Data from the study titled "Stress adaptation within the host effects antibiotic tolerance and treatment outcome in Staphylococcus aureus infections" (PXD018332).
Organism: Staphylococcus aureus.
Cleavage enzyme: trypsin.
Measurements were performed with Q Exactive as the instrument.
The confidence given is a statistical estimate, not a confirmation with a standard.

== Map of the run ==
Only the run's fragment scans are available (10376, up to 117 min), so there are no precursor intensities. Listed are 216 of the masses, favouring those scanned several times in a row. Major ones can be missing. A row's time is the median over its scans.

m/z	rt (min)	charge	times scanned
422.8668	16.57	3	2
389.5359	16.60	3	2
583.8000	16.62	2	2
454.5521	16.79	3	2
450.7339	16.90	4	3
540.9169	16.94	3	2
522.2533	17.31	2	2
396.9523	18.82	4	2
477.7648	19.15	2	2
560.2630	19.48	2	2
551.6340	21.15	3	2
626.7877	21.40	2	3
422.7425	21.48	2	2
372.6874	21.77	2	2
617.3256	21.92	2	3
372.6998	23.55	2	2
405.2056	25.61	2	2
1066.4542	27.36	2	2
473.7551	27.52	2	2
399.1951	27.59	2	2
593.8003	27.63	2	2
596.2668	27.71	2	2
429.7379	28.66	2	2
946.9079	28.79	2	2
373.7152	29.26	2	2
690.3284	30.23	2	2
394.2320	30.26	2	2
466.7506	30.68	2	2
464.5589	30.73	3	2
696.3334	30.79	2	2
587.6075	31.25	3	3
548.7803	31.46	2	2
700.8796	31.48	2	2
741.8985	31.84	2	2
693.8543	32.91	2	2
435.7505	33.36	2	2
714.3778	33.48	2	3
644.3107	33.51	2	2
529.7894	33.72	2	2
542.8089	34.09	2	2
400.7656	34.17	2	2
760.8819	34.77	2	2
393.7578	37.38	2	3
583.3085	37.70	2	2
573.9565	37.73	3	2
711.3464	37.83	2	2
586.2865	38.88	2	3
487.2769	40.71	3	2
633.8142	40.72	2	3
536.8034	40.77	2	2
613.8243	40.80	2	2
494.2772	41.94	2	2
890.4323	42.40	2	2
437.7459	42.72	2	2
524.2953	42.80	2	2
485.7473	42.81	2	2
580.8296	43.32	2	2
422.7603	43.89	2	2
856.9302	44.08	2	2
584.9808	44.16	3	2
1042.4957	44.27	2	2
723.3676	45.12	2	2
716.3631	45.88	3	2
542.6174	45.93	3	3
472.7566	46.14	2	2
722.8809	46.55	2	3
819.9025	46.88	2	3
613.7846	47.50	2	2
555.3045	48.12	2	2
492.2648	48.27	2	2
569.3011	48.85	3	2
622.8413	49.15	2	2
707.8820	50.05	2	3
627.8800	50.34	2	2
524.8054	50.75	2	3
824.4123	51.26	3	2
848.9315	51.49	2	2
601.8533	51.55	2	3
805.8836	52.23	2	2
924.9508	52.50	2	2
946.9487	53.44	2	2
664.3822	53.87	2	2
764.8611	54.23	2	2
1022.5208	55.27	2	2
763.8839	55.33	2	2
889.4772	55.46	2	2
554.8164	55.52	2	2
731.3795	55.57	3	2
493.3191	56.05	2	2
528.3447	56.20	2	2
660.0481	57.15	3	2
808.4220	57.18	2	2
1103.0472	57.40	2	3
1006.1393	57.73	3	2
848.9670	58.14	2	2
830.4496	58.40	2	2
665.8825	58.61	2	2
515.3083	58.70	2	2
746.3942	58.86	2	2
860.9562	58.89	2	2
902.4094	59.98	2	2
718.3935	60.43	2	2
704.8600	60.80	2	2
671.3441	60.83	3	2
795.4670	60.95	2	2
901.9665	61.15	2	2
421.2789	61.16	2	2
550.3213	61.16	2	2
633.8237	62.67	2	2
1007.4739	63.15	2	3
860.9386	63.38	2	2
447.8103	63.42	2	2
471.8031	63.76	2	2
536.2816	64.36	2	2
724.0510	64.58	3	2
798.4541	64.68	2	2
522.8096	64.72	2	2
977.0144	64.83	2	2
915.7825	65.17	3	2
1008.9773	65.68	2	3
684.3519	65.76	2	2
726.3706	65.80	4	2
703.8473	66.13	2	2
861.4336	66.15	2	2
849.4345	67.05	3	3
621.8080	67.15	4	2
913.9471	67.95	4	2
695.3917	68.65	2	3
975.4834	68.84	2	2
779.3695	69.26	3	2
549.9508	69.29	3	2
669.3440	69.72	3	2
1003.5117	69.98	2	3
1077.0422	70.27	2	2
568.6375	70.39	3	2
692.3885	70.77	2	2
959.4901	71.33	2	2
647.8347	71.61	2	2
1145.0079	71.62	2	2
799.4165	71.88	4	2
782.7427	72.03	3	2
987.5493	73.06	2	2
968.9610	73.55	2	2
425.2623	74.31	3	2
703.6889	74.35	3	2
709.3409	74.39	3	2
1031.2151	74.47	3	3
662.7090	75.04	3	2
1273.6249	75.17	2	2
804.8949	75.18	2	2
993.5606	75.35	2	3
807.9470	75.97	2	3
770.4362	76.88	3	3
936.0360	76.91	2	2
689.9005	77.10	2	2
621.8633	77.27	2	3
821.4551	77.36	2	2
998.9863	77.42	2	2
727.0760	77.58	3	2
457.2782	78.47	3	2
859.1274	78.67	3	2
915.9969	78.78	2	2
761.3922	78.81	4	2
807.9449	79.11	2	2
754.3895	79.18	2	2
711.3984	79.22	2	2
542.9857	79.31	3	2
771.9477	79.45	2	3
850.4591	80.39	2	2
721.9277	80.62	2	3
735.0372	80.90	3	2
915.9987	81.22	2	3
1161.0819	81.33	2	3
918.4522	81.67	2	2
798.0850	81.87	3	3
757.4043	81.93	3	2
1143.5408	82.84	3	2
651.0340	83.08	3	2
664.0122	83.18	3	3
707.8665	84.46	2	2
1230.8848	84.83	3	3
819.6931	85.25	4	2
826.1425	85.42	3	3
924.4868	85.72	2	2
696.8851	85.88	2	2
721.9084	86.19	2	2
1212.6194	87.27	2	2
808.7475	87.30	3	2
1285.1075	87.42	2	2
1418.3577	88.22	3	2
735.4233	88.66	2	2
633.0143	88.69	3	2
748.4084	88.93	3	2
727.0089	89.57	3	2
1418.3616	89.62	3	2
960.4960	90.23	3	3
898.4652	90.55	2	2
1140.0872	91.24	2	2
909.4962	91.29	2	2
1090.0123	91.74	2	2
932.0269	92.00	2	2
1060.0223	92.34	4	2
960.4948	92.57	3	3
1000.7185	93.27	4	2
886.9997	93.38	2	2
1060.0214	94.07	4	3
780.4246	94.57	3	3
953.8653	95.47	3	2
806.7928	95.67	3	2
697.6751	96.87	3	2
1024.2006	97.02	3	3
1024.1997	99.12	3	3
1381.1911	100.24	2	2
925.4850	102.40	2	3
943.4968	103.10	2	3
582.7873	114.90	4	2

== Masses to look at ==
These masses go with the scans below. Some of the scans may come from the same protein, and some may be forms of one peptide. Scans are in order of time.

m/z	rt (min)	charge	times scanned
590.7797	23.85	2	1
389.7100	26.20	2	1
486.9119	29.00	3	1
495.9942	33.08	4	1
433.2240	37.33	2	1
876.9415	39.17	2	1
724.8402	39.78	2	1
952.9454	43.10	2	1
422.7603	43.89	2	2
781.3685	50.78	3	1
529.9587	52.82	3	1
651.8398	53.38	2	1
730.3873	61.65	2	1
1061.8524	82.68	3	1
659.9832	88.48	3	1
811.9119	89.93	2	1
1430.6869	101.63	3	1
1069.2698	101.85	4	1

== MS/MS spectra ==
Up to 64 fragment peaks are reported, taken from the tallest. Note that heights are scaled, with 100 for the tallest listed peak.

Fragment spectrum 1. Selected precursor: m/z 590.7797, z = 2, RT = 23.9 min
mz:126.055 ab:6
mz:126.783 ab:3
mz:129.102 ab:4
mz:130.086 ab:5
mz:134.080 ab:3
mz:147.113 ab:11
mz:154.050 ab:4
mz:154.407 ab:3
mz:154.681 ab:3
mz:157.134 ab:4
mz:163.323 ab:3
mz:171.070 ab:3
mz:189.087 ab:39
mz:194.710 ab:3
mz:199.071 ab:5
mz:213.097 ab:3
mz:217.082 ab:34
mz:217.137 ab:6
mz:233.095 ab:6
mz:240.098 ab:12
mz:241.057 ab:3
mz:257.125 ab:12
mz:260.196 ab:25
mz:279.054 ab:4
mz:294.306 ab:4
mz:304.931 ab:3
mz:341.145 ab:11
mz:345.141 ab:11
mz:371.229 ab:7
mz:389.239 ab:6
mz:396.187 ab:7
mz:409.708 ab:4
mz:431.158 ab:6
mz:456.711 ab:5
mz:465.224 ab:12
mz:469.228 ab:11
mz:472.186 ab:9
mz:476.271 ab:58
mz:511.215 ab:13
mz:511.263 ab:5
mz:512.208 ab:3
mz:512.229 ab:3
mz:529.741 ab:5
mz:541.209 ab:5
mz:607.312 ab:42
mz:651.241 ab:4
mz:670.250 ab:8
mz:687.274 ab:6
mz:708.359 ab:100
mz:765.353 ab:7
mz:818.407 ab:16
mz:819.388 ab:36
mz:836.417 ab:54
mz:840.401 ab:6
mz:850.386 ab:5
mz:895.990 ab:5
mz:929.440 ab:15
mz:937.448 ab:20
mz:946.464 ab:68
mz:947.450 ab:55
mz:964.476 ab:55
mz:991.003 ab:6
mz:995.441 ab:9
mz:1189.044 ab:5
Labelled peaks: y1 at 147.11, y2 at 260.20, y3 at 389.24, y4 at 476.27, y5 at 607.31, y6 at 708.36, y7 at 836.42, y8 at 964.48, b2 at 217.08, b3 at 345.14, y1-H2O at 129.10, y1-NH3 at 130.09, y3-H2O at 371.23, y7-H2O at 818.41, y7-NH3 at 819.39, y7-H2O^2 at 409.71, y8-H2O at 946.46, y8-NH3 at 947.45, b2-H2O at 199.07, b6-H2O at 687.27, a2 at 189.09, int. TM at 233.10, int. QQ at 257.13
Best match: SEQQTMSELK
Estimated probability: 99%
Lower-ranked matches: none
Source protein: Phenylalanine--tRNA ligase alpha subunit (pheS, P68849)

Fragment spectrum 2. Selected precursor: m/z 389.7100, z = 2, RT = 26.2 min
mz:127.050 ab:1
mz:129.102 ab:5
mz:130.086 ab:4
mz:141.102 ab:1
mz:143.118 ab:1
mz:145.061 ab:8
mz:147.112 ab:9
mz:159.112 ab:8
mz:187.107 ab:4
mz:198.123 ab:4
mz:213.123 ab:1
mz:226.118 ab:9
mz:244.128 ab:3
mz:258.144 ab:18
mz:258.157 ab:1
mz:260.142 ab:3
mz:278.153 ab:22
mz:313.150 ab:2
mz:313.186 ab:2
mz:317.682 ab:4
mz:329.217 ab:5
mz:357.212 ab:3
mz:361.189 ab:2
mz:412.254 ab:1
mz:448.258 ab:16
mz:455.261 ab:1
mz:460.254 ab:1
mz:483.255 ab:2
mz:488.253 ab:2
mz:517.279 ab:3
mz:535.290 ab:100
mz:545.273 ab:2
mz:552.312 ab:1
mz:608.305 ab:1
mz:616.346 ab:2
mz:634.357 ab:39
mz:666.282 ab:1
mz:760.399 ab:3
Labelled peaks: y1 at 147.11, y2 at 278.15, y4 at 448.26, y5 at 535.29, y6 at 634.36, y6^2 at 317.68, b2 at 145.06, b3 at 244.13, y1-H2O at 129.10, y1-NH3 at 130.09, y2-H2O at 260.14, y5-H2O at 517.28, y6-H2O at 616.35, b2-H2O at 127.05, b3-H2O at 226.12, b4-H2O at 313.15, b6-H2O at 483.26, int. SV-CO at 159.11, int. SV at 187.11, int. SGL at 258.14, int. VSGL at 357.21
Best match: GSVSGLMK
Estimated probability: 99%
Lower-ranked matches: none
Source protein: Phenylalanine--tRNA ligase alpha subunit (pheS, P68849)

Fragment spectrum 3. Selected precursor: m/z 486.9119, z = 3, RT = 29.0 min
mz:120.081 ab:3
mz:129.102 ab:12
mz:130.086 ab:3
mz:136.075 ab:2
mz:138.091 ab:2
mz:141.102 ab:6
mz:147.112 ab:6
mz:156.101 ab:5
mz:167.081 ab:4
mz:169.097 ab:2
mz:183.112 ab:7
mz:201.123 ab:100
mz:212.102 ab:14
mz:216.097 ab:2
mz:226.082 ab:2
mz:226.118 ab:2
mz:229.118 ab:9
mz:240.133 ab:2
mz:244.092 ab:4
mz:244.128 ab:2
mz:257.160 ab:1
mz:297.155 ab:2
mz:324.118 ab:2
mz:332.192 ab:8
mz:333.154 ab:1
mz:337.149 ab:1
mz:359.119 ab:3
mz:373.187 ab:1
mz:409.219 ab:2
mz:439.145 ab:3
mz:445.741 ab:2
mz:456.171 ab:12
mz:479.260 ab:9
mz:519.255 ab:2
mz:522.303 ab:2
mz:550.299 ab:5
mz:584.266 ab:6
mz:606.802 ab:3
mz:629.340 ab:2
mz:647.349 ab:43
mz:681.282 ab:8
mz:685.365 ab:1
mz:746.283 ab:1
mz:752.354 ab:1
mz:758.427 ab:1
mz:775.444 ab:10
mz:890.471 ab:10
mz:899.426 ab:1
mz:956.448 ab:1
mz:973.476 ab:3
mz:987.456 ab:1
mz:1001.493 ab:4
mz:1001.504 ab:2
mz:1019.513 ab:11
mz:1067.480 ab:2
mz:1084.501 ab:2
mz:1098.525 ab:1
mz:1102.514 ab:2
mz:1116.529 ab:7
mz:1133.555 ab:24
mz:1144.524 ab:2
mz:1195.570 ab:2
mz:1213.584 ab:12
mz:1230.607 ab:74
Labelled peaks: y1 at 147.11, y2^2 at 138.09, y3 at 332.19, y4 at 479.26, y4^2 at 240.13, y5 at 550.30, y6 at 647.35, y7 at 775.44, y8 at 890.47, y8^2 at 445.74, y9 at 1019.51, y10 at 1133.56, y11 at 1230.61, b2 at 229.12, y1-H2O at 129.10, y1-NH3 at 130.09, y2-H2O at 257.16, y9-H2O at 1001.50, y10-NH3 at 1116.53, y11-NH3 at 1213.58, y11-H2O^2 at 606.80, b11-NH3^2 at 584.27, a2 at 201.12, int. PA-CO at 141.10, int. PA at 169.10, int. PN at 212.10, int. NE-CO at 216.10, int. NE-H2O at 226.08, int. NE at 244.09, int. DK at 244.13, int. FGQ at 333.15, int. NED at 359.12, int. PAFG at 373.19, int. PNED at 456.17, Imm-F at 120.08
Best match: DLPNEDKPAFGQK
Estimated probability: 99%
Lower-ranked matches: none
Source protein: a variant or close relative of Phenylalanine--tRNA ligase alpha subunit (pheS, P68849)

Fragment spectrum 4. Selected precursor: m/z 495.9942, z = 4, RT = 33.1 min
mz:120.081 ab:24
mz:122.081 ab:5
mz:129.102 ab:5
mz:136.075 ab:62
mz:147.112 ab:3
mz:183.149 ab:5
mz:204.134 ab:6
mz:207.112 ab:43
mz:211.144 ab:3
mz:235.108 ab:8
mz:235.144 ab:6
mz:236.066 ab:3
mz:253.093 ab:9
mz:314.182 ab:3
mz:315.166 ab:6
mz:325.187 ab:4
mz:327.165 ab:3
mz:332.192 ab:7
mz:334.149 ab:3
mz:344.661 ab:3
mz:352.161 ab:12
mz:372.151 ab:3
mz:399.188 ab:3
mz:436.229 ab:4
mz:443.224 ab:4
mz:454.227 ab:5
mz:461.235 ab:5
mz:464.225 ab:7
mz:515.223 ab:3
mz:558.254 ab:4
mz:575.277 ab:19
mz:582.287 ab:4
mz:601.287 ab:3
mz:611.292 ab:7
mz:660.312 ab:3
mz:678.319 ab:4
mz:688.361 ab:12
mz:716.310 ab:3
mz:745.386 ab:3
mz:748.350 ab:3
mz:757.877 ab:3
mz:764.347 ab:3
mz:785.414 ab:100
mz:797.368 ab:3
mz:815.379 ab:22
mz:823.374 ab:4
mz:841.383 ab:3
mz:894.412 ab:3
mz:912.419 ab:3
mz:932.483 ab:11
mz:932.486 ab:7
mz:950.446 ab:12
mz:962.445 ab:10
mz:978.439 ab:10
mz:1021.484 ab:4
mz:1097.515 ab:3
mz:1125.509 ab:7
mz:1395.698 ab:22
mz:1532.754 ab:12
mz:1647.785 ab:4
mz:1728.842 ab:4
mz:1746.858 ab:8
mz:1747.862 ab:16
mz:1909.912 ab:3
Labelled peaks: y1 at 147.11, y2 at 204.13, y3 at 332.19, y4 at 461.24, y5 at 575.28, y6 at 688.36, y7 at 785.41, y8 at 932.48, y12 at 1395.70, y13 at 1532.75, y14 at 1647.79, y15 at 1746.86, y16 at 1909.91, b2 at 235.11, b8 at 912.42, y1-H2O at 129.10, y3-H2O at 314.18, y3-NH3 at 315.17, y4-H2O at 443.22, y5-NH3 at 558.25, y13-H2O^2 at 757.88, y15-H2O at 1728.84, b8-H2O at 894.41, a2 at 207.11, int. PL-CO at 183.15, int. PL at 211.14, int. DH at 253.09, int. PLN at 325.19, int. PQT at 327.17, int. VDH at 352.16, int. NEQ at 372.15, int. PLNE at 454.23, int. HPQT at 464.23, int. YVDH at 515.22, int. PLNEQ at 582.29, int. PQTHF at 611.29, Imm-F at 120.08, Imm-Y at 136.08
Best match: AYVDHPQTHFPLNEQGK
Estimated probability: 99%
Lower-ranked matches: none
Source protein: 33 kDa chaperonin (hslO, P64400)

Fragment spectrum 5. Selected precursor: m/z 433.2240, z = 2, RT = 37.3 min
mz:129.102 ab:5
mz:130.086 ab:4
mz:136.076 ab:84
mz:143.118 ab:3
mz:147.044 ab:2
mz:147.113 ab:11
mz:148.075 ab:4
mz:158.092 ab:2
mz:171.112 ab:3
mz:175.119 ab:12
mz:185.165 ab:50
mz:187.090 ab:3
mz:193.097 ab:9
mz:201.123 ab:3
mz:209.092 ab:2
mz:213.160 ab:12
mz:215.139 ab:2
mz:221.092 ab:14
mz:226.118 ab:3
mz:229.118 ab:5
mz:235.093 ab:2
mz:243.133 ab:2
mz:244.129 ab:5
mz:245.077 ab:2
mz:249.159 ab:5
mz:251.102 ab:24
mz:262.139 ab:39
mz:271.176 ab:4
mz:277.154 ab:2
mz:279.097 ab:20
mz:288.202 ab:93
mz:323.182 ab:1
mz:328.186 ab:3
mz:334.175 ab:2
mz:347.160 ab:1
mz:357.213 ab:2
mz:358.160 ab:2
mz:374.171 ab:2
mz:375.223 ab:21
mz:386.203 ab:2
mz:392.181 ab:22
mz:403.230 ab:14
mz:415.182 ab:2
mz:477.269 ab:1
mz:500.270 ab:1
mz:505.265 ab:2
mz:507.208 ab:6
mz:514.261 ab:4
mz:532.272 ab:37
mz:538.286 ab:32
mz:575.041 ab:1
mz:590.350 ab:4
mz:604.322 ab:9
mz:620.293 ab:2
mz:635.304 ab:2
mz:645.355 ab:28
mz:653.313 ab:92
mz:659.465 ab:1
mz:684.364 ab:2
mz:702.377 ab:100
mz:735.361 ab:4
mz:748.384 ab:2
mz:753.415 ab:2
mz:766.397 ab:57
Labelled peaks: y1 at 175.12, y2 at 288.20, y3 at 403.23, y4 at 532.27, y5 at 645.36, y5^2 at 323.18, y6 at 702.38, b2 at 221.09, b3 at 334.18, y1-NH3 at 158.09, y2-NH3 at 271.18, y3-NH3 at 386.20, y4-H2O at 514.26, y6-H2O at 684.36, a2 at 193.10, int. GI-CO at 143.12, int. GI at 171.11, int. DI-CO at 201.12, int. IE-CO at 215.14, int. DI at 229.12, int. IE at 243.13, int. ED at 245.08, int. IED at 358.16, int. GIED at 415.18, Imm-Y at 136.08
Best match: YGIEDIR
Estimated probability: 99%
Lower-ranked matches: none
Source protein: Phenylalanine--tRNA ligase alpha subunit (pheS, P68849)
Probable co-eluting peptide: VLDYLDK (2+, m/z 433.24): y1 at 147.11, b2 at 213.16, y2 at 262.14, b3 at 328.19, y3 at 375.22, y4 at 538.29, y5 at 653.31, y6 at 766.40

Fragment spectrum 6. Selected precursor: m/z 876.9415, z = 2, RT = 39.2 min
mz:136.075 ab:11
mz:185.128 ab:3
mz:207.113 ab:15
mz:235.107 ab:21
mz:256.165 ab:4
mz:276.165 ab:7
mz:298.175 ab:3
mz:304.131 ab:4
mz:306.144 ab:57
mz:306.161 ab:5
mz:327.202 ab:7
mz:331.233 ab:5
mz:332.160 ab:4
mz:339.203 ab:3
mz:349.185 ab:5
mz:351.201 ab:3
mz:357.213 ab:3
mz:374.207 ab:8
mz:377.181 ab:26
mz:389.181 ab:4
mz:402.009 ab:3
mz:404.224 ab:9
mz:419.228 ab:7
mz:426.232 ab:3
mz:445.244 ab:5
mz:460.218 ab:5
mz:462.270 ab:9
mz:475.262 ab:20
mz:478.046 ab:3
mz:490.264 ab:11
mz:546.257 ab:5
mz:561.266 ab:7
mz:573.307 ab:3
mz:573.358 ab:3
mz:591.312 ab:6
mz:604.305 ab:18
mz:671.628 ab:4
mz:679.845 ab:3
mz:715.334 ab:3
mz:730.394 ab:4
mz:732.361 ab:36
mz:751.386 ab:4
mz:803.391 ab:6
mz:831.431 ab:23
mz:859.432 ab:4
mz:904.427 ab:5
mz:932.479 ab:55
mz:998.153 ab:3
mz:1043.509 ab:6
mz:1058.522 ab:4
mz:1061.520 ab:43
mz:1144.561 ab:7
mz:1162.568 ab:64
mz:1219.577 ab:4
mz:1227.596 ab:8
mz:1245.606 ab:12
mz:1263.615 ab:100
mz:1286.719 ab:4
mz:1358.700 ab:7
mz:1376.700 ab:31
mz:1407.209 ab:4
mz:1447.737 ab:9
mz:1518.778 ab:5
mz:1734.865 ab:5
Labelled peaks: y2 at 276.17, y3 at 404.22, y4 at 475.26, y5 at 604.31, y6 at 732.36, y7 at 831.43, y8 at 932.48, y9 at 1061.52, y10 at 1162.57, y11 at 1263.62, y12 at 1376.70, y13 at 1447.74, y14 at 1518.78, b2 at 235.11, b3 at 306.14, b4 at 377.18, b5 at 490.26, b6 at 591.31, y6-NH3 at 715.33, y9-H2O at 1043.51, y10-H2O at 1144.56, y11-H2O at 1245.61, y12-H2O at 1358.70, y12-H2O^2 at 679.85, b6-H2O at 573.31, b8-H2O at 803.39, a2 at 207.11, a4 at 349.19, a5 at 462.27, int. AL at 185.13, int. AAL at 256.17, int. AALT at 357.21, int. YAAL at 419.23, Imm-Y at 136.08
Best match: AYAALTTETVQEAQTR
Estimated probability: 99%
Lower-ranked matches: none
Source protein: 33 kDa chaperonin (hslO, P64400)

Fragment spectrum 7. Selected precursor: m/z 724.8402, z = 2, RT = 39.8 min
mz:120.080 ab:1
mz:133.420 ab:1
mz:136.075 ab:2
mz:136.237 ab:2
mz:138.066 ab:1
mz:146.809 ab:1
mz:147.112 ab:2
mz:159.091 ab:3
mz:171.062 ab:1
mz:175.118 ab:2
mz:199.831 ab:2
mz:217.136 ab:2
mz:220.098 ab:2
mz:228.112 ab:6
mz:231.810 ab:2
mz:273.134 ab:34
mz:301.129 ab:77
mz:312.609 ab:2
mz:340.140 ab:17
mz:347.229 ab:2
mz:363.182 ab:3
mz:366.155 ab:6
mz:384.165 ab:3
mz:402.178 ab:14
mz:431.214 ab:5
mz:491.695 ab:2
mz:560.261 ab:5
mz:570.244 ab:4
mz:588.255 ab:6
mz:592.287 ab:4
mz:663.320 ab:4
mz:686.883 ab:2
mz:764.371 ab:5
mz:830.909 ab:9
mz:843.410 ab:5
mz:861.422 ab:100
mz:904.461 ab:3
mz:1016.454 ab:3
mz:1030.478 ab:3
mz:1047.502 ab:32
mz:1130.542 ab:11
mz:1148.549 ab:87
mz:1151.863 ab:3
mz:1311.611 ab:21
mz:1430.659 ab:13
Labelled peaks: y1 at 175.12, y3 at 363.18, y6 at 592.29, y7 at 663.32, y8 at 764.37, y9 at 861.42, y9^2 at 431.21, y10 at 1047.50, y11 at 1148.55, y12 at 1311.61, b2 at 301.13, b3 at 402.18, b4 at 588.26, y9-H2O at 843.41, y10-NH3 at 1030.48, y11-H2O at 1130.54, b3-H2O at 384.17, b4-H2O at 570.24, a2 at 273.13, a4 at 560.26, Imm-Y at 136.08, Imm-W at 159.09
Best match: HYTWPTASAAMGR
Estimated probability: 99%
Lower-ranked matches: none
Source protein: 33 kDa chaperonin (hslO, P64400)

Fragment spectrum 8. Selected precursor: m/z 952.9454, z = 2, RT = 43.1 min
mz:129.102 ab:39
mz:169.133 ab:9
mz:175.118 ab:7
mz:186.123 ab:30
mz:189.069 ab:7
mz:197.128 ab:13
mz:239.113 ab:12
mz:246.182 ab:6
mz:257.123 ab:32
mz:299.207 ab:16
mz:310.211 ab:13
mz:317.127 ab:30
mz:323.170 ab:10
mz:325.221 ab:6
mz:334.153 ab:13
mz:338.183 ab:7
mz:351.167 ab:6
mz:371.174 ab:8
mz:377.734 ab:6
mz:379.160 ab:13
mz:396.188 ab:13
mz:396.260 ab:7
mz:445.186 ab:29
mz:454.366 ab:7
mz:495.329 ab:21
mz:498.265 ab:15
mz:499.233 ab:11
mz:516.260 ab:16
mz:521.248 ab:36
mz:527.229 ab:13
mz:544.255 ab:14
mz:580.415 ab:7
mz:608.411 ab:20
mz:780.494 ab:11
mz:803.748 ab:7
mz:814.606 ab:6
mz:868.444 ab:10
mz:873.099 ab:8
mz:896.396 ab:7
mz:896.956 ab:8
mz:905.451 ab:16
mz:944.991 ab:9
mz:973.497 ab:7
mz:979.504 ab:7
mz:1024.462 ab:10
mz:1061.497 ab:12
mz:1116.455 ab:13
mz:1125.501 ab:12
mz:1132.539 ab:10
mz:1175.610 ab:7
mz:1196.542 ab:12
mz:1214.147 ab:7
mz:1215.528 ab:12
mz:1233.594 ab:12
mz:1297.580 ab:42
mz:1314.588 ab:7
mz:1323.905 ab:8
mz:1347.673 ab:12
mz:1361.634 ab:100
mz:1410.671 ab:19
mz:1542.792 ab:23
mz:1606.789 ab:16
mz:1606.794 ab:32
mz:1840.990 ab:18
Labelled peaks: y2 at 246.18, y4 at 498.27, y7 at 905.45, y11 at 1361.63, b2 at 189.07, b3 at 317.13, b4 at 445.19, b5 at 544.26, y1-H2O at 129.10, b5-NH3 at 527.23, a5 at 516.26, int. FHDV at 499.23
Best match: GMQQVPEETPYFHDVK
Estimated probability: 90%
Lower-ranked matches: none
Source protein: enoyl-CoA hydratase (HH313_000209, A0ABD6ZY78)
Probable co-eluting peptide: LGKPVITATQM(+15.99)LDSMQR (2+, m/z 953.00): y1 at 175.12, b3 at 299.21, b4 at 396.26, b5 at 495.33, y4 at 521.25, b6 at 608.41, b8 at 780.49, y7 at 896.40, y9 at 1125.50, y10 at 1196.54, y11 at 1297.58, y12 at 1410.67, y14 at 1606.79

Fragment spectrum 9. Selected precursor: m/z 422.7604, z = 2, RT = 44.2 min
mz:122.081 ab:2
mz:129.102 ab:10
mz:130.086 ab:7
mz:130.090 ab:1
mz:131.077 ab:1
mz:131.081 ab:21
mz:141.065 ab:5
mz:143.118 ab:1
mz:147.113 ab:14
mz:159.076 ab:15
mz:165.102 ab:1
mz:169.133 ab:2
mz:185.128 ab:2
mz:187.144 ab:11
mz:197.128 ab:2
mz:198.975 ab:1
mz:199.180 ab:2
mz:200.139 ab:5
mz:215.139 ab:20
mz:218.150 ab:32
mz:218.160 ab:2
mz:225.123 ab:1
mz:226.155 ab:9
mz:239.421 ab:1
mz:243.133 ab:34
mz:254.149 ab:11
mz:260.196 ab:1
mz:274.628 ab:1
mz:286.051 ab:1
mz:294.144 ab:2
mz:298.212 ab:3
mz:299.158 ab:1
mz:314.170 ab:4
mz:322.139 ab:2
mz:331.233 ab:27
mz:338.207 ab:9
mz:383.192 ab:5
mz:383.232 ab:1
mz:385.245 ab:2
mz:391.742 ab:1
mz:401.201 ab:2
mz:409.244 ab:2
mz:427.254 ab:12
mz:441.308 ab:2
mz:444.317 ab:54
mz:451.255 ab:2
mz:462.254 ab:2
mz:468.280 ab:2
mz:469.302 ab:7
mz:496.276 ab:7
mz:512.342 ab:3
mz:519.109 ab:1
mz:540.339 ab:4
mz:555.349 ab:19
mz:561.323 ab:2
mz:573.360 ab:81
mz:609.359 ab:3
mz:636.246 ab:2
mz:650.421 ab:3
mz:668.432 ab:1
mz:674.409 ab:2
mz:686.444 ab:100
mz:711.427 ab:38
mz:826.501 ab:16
Labelled peaks: y1 at 147.11, y2 at 218.15, y3 at 331.23, y4 at 444.32, y5 at 573.36, y6 at 686.44, b2 at 159.08, b4 at 401.20, y1-H2O at 129.10, y1-NH3 at 130.09, y2-H2O at 200.14, y5-H2O at 555.35, y6-H2O at 668.43, y7-H2O^2 at 385.25, b2-H2O at 141.07, b3-H2O at 254.15, b4-H2O at 383.19, b5-H2O at 496.28, b6-H2O at 609.36, a2 at 131.08, int. LA at 185.13, int. TL-CO at 187.14, int. TL-H2O at 197.13, int. TL at 215.14, int. LE-H2O at 225.12, int. LE at 243.13, int. LLA at 298.21, int. ELLA at 427.25, int. LELL at 469.30
Best match: GTLELLAK
Estimated probability: 99%
Lower-ranked matches: none
Source protein: Phenylalanine--tRNA ligase alpha subunit (pheS, P68849)

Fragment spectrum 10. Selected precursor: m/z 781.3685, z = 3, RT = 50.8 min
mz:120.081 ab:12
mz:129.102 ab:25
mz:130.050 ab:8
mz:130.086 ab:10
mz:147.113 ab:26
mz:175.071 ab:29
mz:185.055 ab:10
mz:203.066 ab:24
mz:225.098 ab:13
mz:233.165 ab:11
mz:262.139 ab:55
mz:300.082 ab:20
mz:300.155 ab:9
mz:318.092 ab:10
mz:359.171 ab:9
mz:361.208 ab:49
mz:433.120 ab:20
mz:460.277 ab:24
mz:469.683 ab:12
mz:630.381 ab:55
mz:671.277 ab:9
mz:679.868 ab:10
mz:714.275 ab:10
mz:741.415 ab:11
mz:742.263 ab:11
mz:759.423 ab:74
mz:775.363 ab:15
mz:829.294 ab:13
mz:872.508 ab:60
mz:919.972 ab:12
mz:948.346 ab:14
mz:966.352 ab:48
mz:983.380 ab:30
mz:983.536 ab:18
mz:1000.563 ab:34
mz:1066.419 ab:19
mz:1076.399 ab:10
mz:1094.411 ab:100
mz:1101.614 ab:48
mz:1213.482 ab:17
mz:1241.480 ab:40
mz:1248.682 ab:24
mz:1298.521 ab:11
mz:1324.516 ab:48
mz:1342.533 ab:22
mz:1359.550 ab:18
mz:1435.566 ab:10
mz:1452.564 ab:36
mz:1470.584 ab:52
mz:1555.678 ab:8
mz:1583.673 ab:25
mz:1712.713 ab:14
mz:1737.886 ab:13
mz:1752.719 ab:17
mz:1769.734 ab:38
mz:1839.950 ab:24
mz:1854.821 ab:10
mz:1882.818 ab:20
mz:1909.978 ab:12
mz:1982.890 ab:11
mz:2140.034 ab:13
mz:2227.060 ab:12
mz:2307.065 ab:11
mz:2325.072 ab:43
Labelled peaks: y1 at 147.11, y2 at 262.14, y3 at 361.21, y4 at 460.28, y6 at 630.38, y7 at 759.42, y8 at 872.51, y9 at 1000.56, y10 at 1101.61, y11 at 1248.68, y15 at 1737.89, y16^2 at 919.97, y17 at 1909.98, y19 at 2140.03, y20 at 2227.06, b2 at 203.07, b3 at 318.09, b4 at 433.12, b7 at 742.26, b8 at 829.29, b9 at 966.35, b10 at 1094.41, b11 at 1241.48, b12 at 1342.53, b13 at 1470.58, b14 at 1583.67, b15 at 1712.71, b16 at 1769.73, b17 at 1882.82, y1-H2O at 129.10, y1-NH3 at 130.09, y7-H2O at 741.42, y9-NH3 at 983.54, y12-H2O^2 at 679.87, b2-H2O at 185.06, b3-H2O at 300.08, b9-H2O at 948.35, b10-H2O at 1076.40, b12-H2O at 1324.52, b13-H2O at 1452.56, b16-NH3 at 1752.72, a2 at 175.07, a10 at 1066.42, a11 at 1213.48, a14 at 1555.68, a17 at 1854.82, precursor-H2O^3 at 775.36, int. HS at 225.10, int. IEG at 300.16, Imm-F at 120.08
Best match: DSDDATHSHQFTQIEGLVVDK
Estimated probability: 99%
Lower-ranked matches: none
Source protein: Phenylalanine--tRNA ligase alpha subunit (pheS, P68849)

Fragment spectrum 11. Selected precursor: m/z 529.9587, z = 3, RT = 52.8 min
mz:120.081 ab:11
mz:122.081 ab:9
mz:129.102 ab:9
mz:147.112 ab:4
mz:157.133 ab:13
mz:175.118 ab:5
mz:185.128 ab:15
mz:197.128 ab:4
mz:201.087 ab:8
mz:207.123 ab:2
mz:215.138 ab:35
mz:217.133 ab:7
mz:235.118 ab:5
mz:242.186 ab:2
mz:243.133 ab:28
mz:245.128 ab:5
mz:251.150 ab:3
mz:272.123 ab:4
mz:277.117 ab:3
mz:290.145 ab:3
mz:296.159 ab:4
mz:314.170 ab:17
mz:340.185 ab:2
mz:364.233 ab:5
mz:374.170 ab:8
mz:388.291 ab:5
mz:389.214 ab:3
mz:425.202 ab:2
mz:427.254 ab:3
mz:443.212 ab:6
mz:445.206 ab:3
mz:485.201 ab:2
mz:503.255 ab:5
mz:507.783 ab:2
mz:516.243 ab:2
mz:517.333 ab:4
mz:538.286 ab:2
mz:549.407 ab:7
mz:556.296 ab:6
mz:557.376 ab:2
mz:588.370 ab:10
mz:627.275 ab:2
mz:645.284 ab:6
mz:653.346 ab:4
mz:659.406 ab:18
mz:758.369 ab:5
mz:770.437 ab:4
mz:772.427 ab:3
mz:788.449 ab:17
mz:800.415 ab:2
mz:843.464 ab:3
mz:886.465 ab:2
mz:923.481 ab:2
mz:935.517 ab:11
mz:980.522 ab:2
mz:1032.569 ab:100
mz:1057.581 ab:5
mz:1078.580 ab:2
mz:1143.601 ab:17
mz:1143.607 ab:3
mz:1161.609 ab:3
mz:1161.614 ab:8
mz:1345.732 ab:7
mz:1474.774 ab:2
Labelled peaks: y1 at 147.11, y3 at 388.29, y4 at 517.33, y5 at 588.37, y6 at 659.41, y7 at 788.45, y8 at 935.52, y9 at 1032.57, y10 at 1161.61, y12 at 1345.73, y13 at 1474.77, b2 at 243.13, b3 at 314.17, b4 at 427.25, b5 at 556.30, b6 at 653.35, b7 at 800.42, y1-H2O at 129.10, y7-H2O at 770.44, y9-H2O^2 at 507.78, y10-H2O at 1143.61, b3-H2O at 296.16, b5-H2O at 538.29, a2 at 215.14, int. AL-CO at 157.13, int. AL at 185.13, int. EA at 201.09, int. PF-CO at 217.13, int. IK at 242.19, int. PF at 245.13, int. EAA at 272.12, int. FE at 277.12, int. LEP at 340.19, int. EPF at 374.17, int. EALE at 443.21, int. PFEA at 445.21, int. PFEAA at 516.24, int. PFEAAE at 645.28, Imm-F at 120.08
Best match: LEALEPFEAAEIKK
Estimated probability: 99%
Lower-ranked matches: none
Source protein: Glutamate--tRNA ligase (gltX, P67021)
Probable co-eluting peptide: ILHLTSEEIPHAIGVNVDR (4+, m/z 529.04): y1 at 175.12, y2 at 290.15, b3 at 364.23, y3 at 389.21, y4 at 503.26, y7 at 772.43, y8 at 843.46, b8 at 923.48, y9 at 980.52

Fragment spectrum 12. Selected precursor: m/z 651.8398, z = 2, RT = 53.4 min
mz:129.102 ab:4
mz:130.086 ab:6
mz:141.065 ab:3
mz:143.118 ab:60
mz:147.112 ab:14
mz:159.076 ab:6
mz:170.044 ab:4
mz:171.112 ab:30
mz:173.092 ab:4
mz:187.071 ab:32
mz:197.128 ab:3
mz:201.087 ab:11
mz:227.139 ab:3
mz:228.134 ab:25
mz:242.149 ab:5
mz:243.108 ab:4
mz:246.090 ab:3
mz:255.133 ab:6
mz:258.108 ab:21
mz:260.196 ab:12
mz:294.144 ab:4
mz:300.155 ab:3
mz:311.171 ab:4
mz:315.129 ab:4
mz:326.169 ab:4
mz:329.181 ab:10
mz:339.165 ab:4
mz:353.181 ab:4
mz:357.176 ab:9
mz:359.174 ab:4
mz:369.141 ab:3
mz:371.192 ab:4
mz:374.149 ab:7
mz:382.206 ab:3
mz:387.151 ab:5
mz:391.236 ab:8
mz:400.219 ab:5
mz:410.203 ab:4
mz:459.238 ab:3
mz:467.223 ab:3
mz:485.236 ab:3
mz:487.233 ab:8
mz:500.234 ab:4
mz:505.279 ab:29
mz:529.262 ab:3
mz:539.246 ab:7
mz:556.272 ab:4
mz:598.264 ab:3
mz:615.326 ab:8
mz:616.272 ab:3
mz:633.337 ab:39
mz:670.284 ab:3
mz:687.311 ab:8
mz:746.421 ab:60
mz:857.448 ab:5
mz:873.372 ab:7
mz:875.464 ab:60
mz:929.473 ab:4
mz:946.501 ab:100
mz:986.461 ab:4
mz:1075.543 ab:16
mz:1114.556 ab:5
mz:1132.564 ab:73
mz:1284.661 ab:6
Labelled peaks: y1 at 147.11, y2 at 260.20, y3 at 391.24, y4 at 505.28, y5 at 633.34, y6 at 746.42, y7 at 875.46, y8 at 946.50, y9 at 1075.54, y10 at 1132.56, b2 at 171.11, b3 at 228.13, b4 at 357.18, y1-H2O at 129.10, y1-NH3 at 130.09, y7-H2O at 857.45, y8-NH3 at 929.47, y10-H2O at 1114.56, b4-H2O at 339.17, b5-H2O at 410.20, b6-H2O at 539.25, a2 at 143.12, a4 at 329.18, int. GE-CO at 159.08, int. EA-CO at 173.09, int. GE at 187.07, int. EA at 201.09, int. IQ at 242.15, int. QN at 243.11, int. NM at 246.09, int. GEA at 258.11, int. LGE at 300.16, int. EIQ-H2O at 353.18, int. NMI at 359.17, int. EIQ at 371.19, int. QNM at 374.15, int. GEAE at 387.15, int. EIQN at 485.24, int. IQNM at 487.23
Best match: GLGEAEIQNMIK
Estimated probability: 99%
Lower-ranked matches: none
Source protein: 33 kDa chaperonin (hslO, P64400)

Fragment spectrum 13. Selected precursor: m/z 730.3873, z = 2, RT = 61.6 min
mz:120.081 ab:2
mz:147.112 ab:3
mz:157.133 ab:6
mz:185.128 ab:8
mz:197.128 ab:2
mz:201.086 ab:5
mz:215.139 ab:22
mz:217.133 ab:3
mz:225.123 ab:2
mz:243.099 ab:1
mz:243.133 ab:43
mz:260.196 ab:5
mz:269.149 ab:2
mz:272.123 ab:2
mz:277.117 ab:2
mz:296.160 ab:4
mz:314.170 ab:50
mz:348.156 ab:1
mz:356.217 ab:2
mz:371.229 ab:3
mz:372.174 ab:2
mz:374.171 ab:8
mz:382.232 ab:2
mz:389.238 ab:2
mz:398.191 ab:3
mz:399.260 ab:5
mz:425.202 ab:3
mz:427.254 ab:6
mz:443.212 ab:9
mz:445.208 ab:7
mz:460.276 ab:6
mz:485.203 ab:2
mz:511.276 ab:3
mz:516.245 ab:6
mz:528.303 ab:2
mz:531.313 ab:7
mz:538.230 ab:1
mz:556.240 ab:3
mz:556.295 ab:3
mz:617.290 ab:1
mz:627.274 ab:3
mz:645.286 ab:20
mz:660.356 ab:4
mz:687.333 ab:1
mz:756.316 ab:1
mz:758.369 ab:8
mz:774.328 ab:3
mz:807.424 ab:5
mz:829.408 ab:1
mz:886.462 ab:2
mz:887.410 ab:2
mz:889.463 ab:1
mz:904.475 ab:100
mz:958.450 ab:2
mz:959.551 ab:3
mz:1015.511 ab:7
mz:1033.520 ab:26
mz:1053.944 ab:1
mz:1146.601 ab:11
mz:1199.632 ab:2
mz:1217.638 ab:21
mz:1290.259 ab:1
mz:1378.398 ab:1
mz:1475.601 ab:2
Relative to scan 11, this peptide measures about 128.09 Da lighter. Recurring here: that scan's b2, b3, b4, b5 and y1. Moved by the same mass: scan 11's y3 to 260.20 (y2 here), y4 to 389.24 (y3 here), y5 to 460.28 (y4 here), y6 to 531.31 (y5 here), y7 to 660.36 (y6 here).
Labelled peaks: y1 at 147.11, y2 at 260.20, y3 at 389.24, y4 at 460.28, y5 at 531.31, y6 at 660.36, y7 at 807.42, y8 at 904.48, y9 at 1033.52, y10 at 1146.60, y11 at 1217.64, b2 at 243.13, b3 at 314.17, b4 at 427.25, b5 at 556.30, y3-H2O at 371.23, y8-H2O at 886.46, y9-H2O at 1015.51, y11-H2O at 1199.63, b2-H2O at 225.12, b3-H2O at 296.16, a2 at 215.14, a4 at 399.26, a5 at 528.30, int. AL-CO at 157.13, int. AL at 185.13, int. EA at 201.09, int. EAA at 272.12, int. FE at 277.12, int. FEA at 348.16, int. EPF at 374.17, int. EALE at 443.21, int. PFEA at 445.21, int. PFEAA at 516.25, int. PFEAAE at 645.29, Imm-F at 120.08
Best match: LEALEPFEAAEIK
Estimated probability: 99%
Lower-ranked matches: none
Source protein: Glutamate--tRNA ligase (gltX, P67021)

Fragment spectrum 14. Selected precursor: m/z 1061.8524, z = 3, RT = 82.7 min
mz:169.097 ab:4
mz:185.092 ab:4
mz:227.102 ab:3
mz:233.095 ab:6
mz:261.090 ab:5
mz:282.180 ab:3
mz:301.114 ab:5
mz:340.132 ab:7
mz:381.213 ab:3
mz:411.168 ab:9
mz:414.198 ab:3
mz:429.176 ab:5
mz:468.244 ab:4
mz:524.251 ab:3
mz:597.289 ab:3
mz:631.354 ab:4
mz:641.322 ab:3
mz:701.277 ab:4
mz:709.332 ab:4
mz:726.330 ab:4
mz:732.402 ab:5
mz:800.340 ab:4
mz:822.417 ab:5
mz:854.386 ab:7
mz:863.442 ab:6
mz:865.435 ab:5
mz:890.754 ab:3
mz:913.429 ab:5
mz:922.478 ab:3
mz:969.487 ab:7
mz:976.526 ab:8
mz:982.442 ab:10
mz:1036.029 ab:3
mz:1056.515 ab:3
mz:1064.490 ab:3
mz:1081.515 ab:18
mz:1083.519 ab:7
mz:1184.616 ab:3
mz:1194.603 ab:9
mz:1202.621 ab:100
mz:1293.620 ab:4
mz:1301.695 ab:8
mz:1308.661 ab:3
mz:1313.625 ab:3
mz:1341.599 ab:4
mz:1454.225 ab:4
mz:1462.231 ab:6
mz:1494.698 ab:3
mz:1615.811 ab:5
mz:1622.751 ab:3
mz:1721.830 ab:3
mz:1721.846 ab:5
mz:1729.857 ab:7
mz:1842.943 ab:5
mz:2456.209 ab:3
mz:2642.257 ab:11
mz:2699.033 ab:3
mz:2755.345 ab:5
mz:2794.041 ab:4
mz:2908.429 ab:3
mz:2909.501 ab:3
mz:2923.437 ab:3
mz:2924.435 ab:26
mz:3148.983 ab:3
Labelled peaks: y3 at 381.21, y5 at 631.35, y6 at 732.40, y7 at 863.44, y8 at 976.53, y10 at 1202.62, y11 at 1301.70, y14 at 1615.81, y15 at 1729.86, y15^2 at 865.44, y16 at 1842.94, y21 at 2456.21, y23 at 2642.26, y24 at 2755.35, y26 at 2923.44, y26^2 at 1462.23, b2 at 261.09, b4 at 429.18, b12 at 1341.60, y10-H2O at 1184.62, b3-H2O at 340.13, b4-H2O at 411.17, b5-H2O at 524.25, a2 at 233.10, int. PA at 169.10, int. PE at 227.10, int. PAL at 282.18, int. NGE at 301.11, int. INGE at 414.20, int. PALGE at 468.24, int. PALGEE at 597.29, int. PELMTH at 709.33
Best match: EMPALGEEEQQVINGEQVPELMTHLFSK
Estimated probability: 99%
Lower-ranked matches: none
Source protein: Glutamate--tRNA ligase (gltX, P67021)

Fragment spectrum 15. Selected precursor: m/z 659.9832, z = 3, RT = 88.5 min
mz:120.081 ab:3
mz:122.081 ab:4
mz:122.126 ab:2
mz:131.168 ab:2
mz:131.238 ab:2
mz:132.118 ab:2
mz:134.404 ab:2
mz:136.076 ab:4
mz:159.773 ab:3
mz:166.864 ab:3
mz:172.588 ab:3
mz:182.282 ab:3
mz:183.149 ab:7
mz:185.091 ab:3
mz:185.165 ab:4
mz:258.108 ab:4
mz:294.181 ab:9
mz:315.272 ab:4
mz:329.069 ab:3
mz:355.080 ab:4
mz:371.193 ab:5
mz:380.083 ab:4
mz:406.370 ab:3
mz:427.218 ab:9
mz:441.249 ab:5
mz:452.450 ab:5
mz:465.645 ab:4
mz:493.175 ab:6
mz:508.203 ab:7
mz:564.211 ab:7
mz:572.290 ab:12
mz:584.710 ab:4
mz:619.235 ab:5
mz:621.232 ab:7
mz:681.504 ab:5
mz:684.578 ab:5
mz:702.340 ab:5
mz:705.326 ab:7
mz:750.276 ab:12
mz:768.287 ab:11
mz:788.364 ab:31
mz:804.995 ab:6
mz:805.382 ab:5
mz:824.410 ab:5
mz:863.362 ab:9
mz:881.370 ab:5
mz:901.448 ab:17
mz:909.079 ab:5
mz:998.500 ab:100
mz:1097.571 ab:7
Labelled peaks: y2 at 294.18, y3 at 441.25, y4 at 572.29, y6 at 788.36, y7 at 901.45, y8 at 998.50, y9 at 1097.57, b7 at 768.29, b8 at 881.37, b4-H2O at 493.18, b5-H2O at 564.21, b6-H2O at 621.23, b7-H2O at 750.28, b8-H2O at 863.36, int. AGE at 258.11, int. AGEI at 371.19, int. PLSE at 427.22, int. PLSEMF at 705.33, Imm-F at 120.08, Imm-Y at 136.08
Best match: EMSYAGEIVPLSEMFFK
Estimated probability: 99%
Lower-ranked matches: none
Source protein: Glutamate--tRNA ligase (gltX, P67021)

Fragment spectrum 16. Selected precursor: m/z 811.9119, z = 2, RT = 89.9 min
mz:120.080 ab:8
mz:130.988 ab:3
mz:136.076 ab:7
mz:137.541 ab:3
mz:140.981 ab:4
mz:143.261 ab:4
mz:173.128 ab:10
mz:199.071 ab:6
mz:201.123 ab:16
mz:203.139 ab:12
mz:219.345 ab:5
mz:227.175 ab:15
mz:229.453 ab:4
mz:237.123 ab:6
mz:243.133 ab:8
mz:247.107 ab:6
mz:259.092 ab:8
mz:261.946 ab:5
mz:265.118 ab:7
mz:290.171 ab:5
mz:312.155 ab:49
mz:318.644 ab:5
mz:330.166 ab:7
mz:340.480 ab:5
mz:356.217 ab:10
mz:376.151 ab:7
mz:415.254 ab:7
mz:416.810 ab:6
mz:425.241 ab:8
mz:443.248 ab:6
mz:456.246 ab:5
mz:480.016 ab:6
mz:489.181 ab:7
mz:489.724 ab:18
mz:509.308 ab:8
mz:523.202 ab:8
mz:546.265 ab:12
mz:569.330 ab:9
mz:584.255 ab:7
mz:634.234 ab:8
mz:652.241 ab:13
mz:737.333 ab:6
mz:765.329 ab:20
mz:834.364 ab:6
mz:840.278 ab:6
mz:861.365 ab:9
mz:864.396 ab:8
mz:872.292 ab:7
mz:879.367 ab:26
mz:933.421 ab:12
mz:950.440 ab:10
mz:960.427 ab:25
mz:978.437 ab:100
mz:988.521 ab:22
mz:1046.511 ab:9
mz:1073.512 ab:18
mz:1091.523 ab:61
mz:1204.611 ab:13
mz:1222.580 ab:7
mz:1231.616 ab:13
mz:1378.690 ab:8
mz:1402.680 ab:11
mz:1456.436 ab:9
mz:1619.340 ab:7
Labelled peaks: y2 at 203.14, y3 at 290.17, b2 at 265.12, b4 at 523.20, b5 at 652.24, b6 at 765.33, b7 at 879.37, b8 at 978.44, b9 at 1091.52, b10 at 1204.61, b2-H2O at 247.11, b3-H2O at 376.15, b5-H2O at 634.23, b7-H2O at 861.37, b8-H2O at 960.43, b9-H2O at 1073.51, b12-H2O at 1402.68, a2 at 237.12, a6 at 737.33, a8 at 950.44, int. SL-CO at 173.13, int. SL at 201.12, int. LL at 227.18, int. EL at 243.13, int. EE at 259.09, int. LES-H2O at 312.16, int. LES at 330.17, int. LLE at 356.22, int. LLES at 443.25, int. ELNV at 456.25, int. TEEE at 489.18, Imm-Y at 136.08
Best match: YTEEELNVLLESLA
Estimated probability: 99%
Lower-ranked matches: none
Source protein: 33 kDa chaperonin (hslO, P64400)

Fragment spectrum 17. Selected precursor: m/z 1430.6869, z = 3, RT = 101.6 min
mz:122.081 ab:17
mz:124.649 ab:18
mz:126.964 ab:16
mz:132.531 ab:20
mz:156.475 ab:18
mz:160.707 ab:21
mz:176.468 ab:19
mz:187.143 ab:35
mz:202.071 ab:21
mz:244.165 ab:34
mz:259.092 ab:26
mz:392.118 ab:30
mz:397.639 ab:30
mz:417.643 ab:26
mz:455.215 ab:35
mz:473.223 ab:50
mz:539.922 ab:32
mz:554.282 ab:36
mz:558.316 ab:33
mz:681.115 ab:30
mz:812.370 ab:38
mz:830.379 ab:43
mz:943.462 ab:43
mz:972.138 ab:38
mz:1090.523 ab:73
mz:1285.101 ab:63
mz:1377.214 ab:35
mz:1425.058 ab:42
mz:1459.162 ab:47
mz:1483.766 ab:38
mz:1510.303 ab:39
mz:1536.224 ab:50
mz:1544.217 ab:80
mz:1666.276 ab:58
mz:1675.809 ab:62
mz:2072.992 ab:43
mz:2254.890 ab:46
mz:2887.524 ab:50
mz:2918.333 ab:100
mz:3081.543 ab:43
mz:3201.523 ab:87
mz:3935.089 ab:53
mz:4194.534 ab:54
Labelled peaks: y2 at 244.17, y24^2 at 1459.16, y26^2 at 1544.22, b4 at 473.22, b7 at 830.38, b8 at 943.46, b9 at 1090.52, b4-H2O at 455.22, b7-H2O at 812.37, a2 at 187.14
Best match: TIEEIEDLFLGLGYEIVNGYEVEQDHYNFEM(+15.99)LNLPK
Estimated probability: 60%
Lower-ranked matches: something unlisted [40%]
Source protein: Phenylalanine--tRNA ligase alpha subunit (pheS, P68849), if the peptide is right

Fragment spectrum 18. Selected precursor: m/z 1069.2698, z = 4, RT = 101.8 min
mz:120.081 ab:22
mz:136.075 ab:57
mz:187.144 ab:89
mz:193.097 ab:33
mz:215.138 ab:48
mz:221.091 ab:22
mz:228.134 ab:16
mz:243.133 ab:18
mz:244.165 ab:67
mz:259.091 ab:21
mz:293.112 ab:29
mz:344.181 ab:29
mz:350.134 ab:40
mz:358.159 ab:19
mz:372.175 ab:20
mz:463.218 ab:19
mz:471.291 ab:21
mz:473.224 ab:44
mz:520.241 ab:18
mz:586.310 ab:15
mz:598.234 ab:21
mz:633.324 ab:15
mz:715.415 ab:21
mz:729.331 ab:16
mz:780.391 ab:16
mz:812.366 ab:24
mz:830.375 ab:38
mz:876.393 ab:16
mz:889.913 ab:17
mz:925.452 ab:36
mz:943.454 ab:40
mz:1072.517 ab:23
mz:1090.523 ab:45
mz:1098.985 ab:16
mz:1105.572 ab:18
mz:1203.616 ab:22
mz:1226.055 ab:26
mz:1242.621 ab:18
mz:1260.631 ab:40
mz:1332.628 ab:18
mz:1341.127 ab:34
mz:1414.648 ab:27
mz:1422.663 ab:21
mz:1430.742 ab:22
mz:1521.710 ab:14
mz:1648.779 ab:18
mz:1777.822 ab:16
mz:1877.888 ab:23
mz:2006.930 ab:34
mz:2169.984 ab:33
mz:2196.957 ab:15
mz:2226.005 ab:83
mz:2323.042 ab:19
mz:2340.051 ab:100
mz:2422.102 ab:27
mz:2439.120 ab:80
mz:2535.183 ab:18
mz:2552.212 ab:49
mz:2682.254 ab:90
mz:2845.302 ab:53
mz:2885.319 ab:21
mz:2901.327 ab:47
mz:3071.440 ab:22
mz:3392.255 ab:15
Labelled peaks: y2 at 244.17, y4 at 471.29, y6 at 715.42, y9 at 1105.57, y13 at 1648.78, y14 at 1777.82, y18 at 2226.01, y19 at 2340.05, y20 at 2439.12, y21 at 2552.21, y22^2 at 1341.13, y23^2 at 1422.66, y24 at 2901.33, y26 at 3071.44, b2 at 215.14, b3 at 344.18, b4 at 473.22, b5 at 586.31, b7 at 830.38, b8 at 943.45, b9 at 1090.52, b10 at 1203.62, b11 at 1260.63, b13 at 1430.74, y19-NH3 at 2323.04, y20-NH3 at 2422.10, y21-NH3 at 2535.18, y22-NH3^2 at 1332.63, b7-H2O at 812.37, b8-H2O at 925.45, b9-H2O at 1072.52, b11-H2O at 1242.62, b34-H2O^2 at 2006.93, a2 at 187.14, int. GY-CO at 193.10, int. GY at 221.09, int. LN at 228.13, int. IE at 243.13, int. EE at 259.09, int. YE at 293.11, int. GYE at 350.13, int. IED at 358.16, int. IEE at 372.18, int. LGYE at 463.22, Imm-F at 120.08, Imm-Y at 136.08
Best match: TIEEIEDLFLGLGYEIVNGYEVEQDHYNFEMLNLPK
Estimated probability: 99%
Lower-ranked matches: none
Source protein: Phenylalanine--tRNA ligase alpha subunit (pheS, P68849)

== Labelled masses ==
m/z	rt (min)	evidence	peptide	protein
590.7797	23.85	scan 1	SEQQTMSELK	pheS
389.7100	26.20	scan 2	GSVSGLMK	pheS
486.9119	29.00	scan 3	DLPNEDKPAFGQK	a variant or close relative of pheS
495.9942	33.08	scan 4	AYVDHPQTHFPLNEQGK	hslO
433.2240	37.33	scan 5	YGIEDIR	pheS
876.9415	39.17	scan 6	AYAALTTETVQEAQTR	hslO
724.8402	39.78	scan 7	HYTWPTASAAMGR	hslO
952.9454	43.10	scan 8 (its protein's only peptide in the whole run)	GMQQVPEETPYFHDVK	enoyl-CoA hydratase (A0ABD6ZY78) (rests on one peptide)
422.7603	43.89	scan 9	GTLELLAK	pheS
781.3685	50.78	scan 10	DSDDATHSHQFTQIEGLVVDK	pheS
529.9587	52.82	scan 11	LEALEPFEAAEIKK	gltX
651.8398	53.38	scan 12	GLGEAEIQNMIK	hslO
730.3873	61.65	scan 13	LEALEPFEAAEIK	gltX
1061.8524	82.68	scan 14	EMPALGEEEQQVINGEQVPELMTHLFSK	gltX
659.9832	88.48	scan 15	EMSYAGEIVPLSEMFFK	gltX
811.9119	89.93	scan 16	YTEEELNVLLESLA	hslO
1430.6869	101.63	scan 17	TIEEIEDLFLGLGYEIVNGYEVEQDHYNFEM(+15.99)LNLPK (uncertain)	pheS, if the peptide is right
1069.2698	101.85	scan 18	TIEEIEDLFLGLGYEIVNGYEVEQDHYNFEMLNLPK	pheS

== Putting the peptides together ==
- Scans 1, 2, 3, 5, 9, 10 and 18: 7 peptides of Phenylalanine--tRNA ligase alpha subunit (pheS, P68849) or of its close relatives. Scan 17 may belong here too.
- Scans 4, 6, 7, 12 and 16: 5 peptides of 33 kDa chaperonin (hslO, P64400). These scans cover residues 18-46, 89-105, 251-262 and 280-293 of its 293 residues.
- Scans 11, 13, 14 and 15: 4 peptides of Glutamate--tRNA ligase (gltX, P67021). These scans cover residues 373-431 of its 484 residues.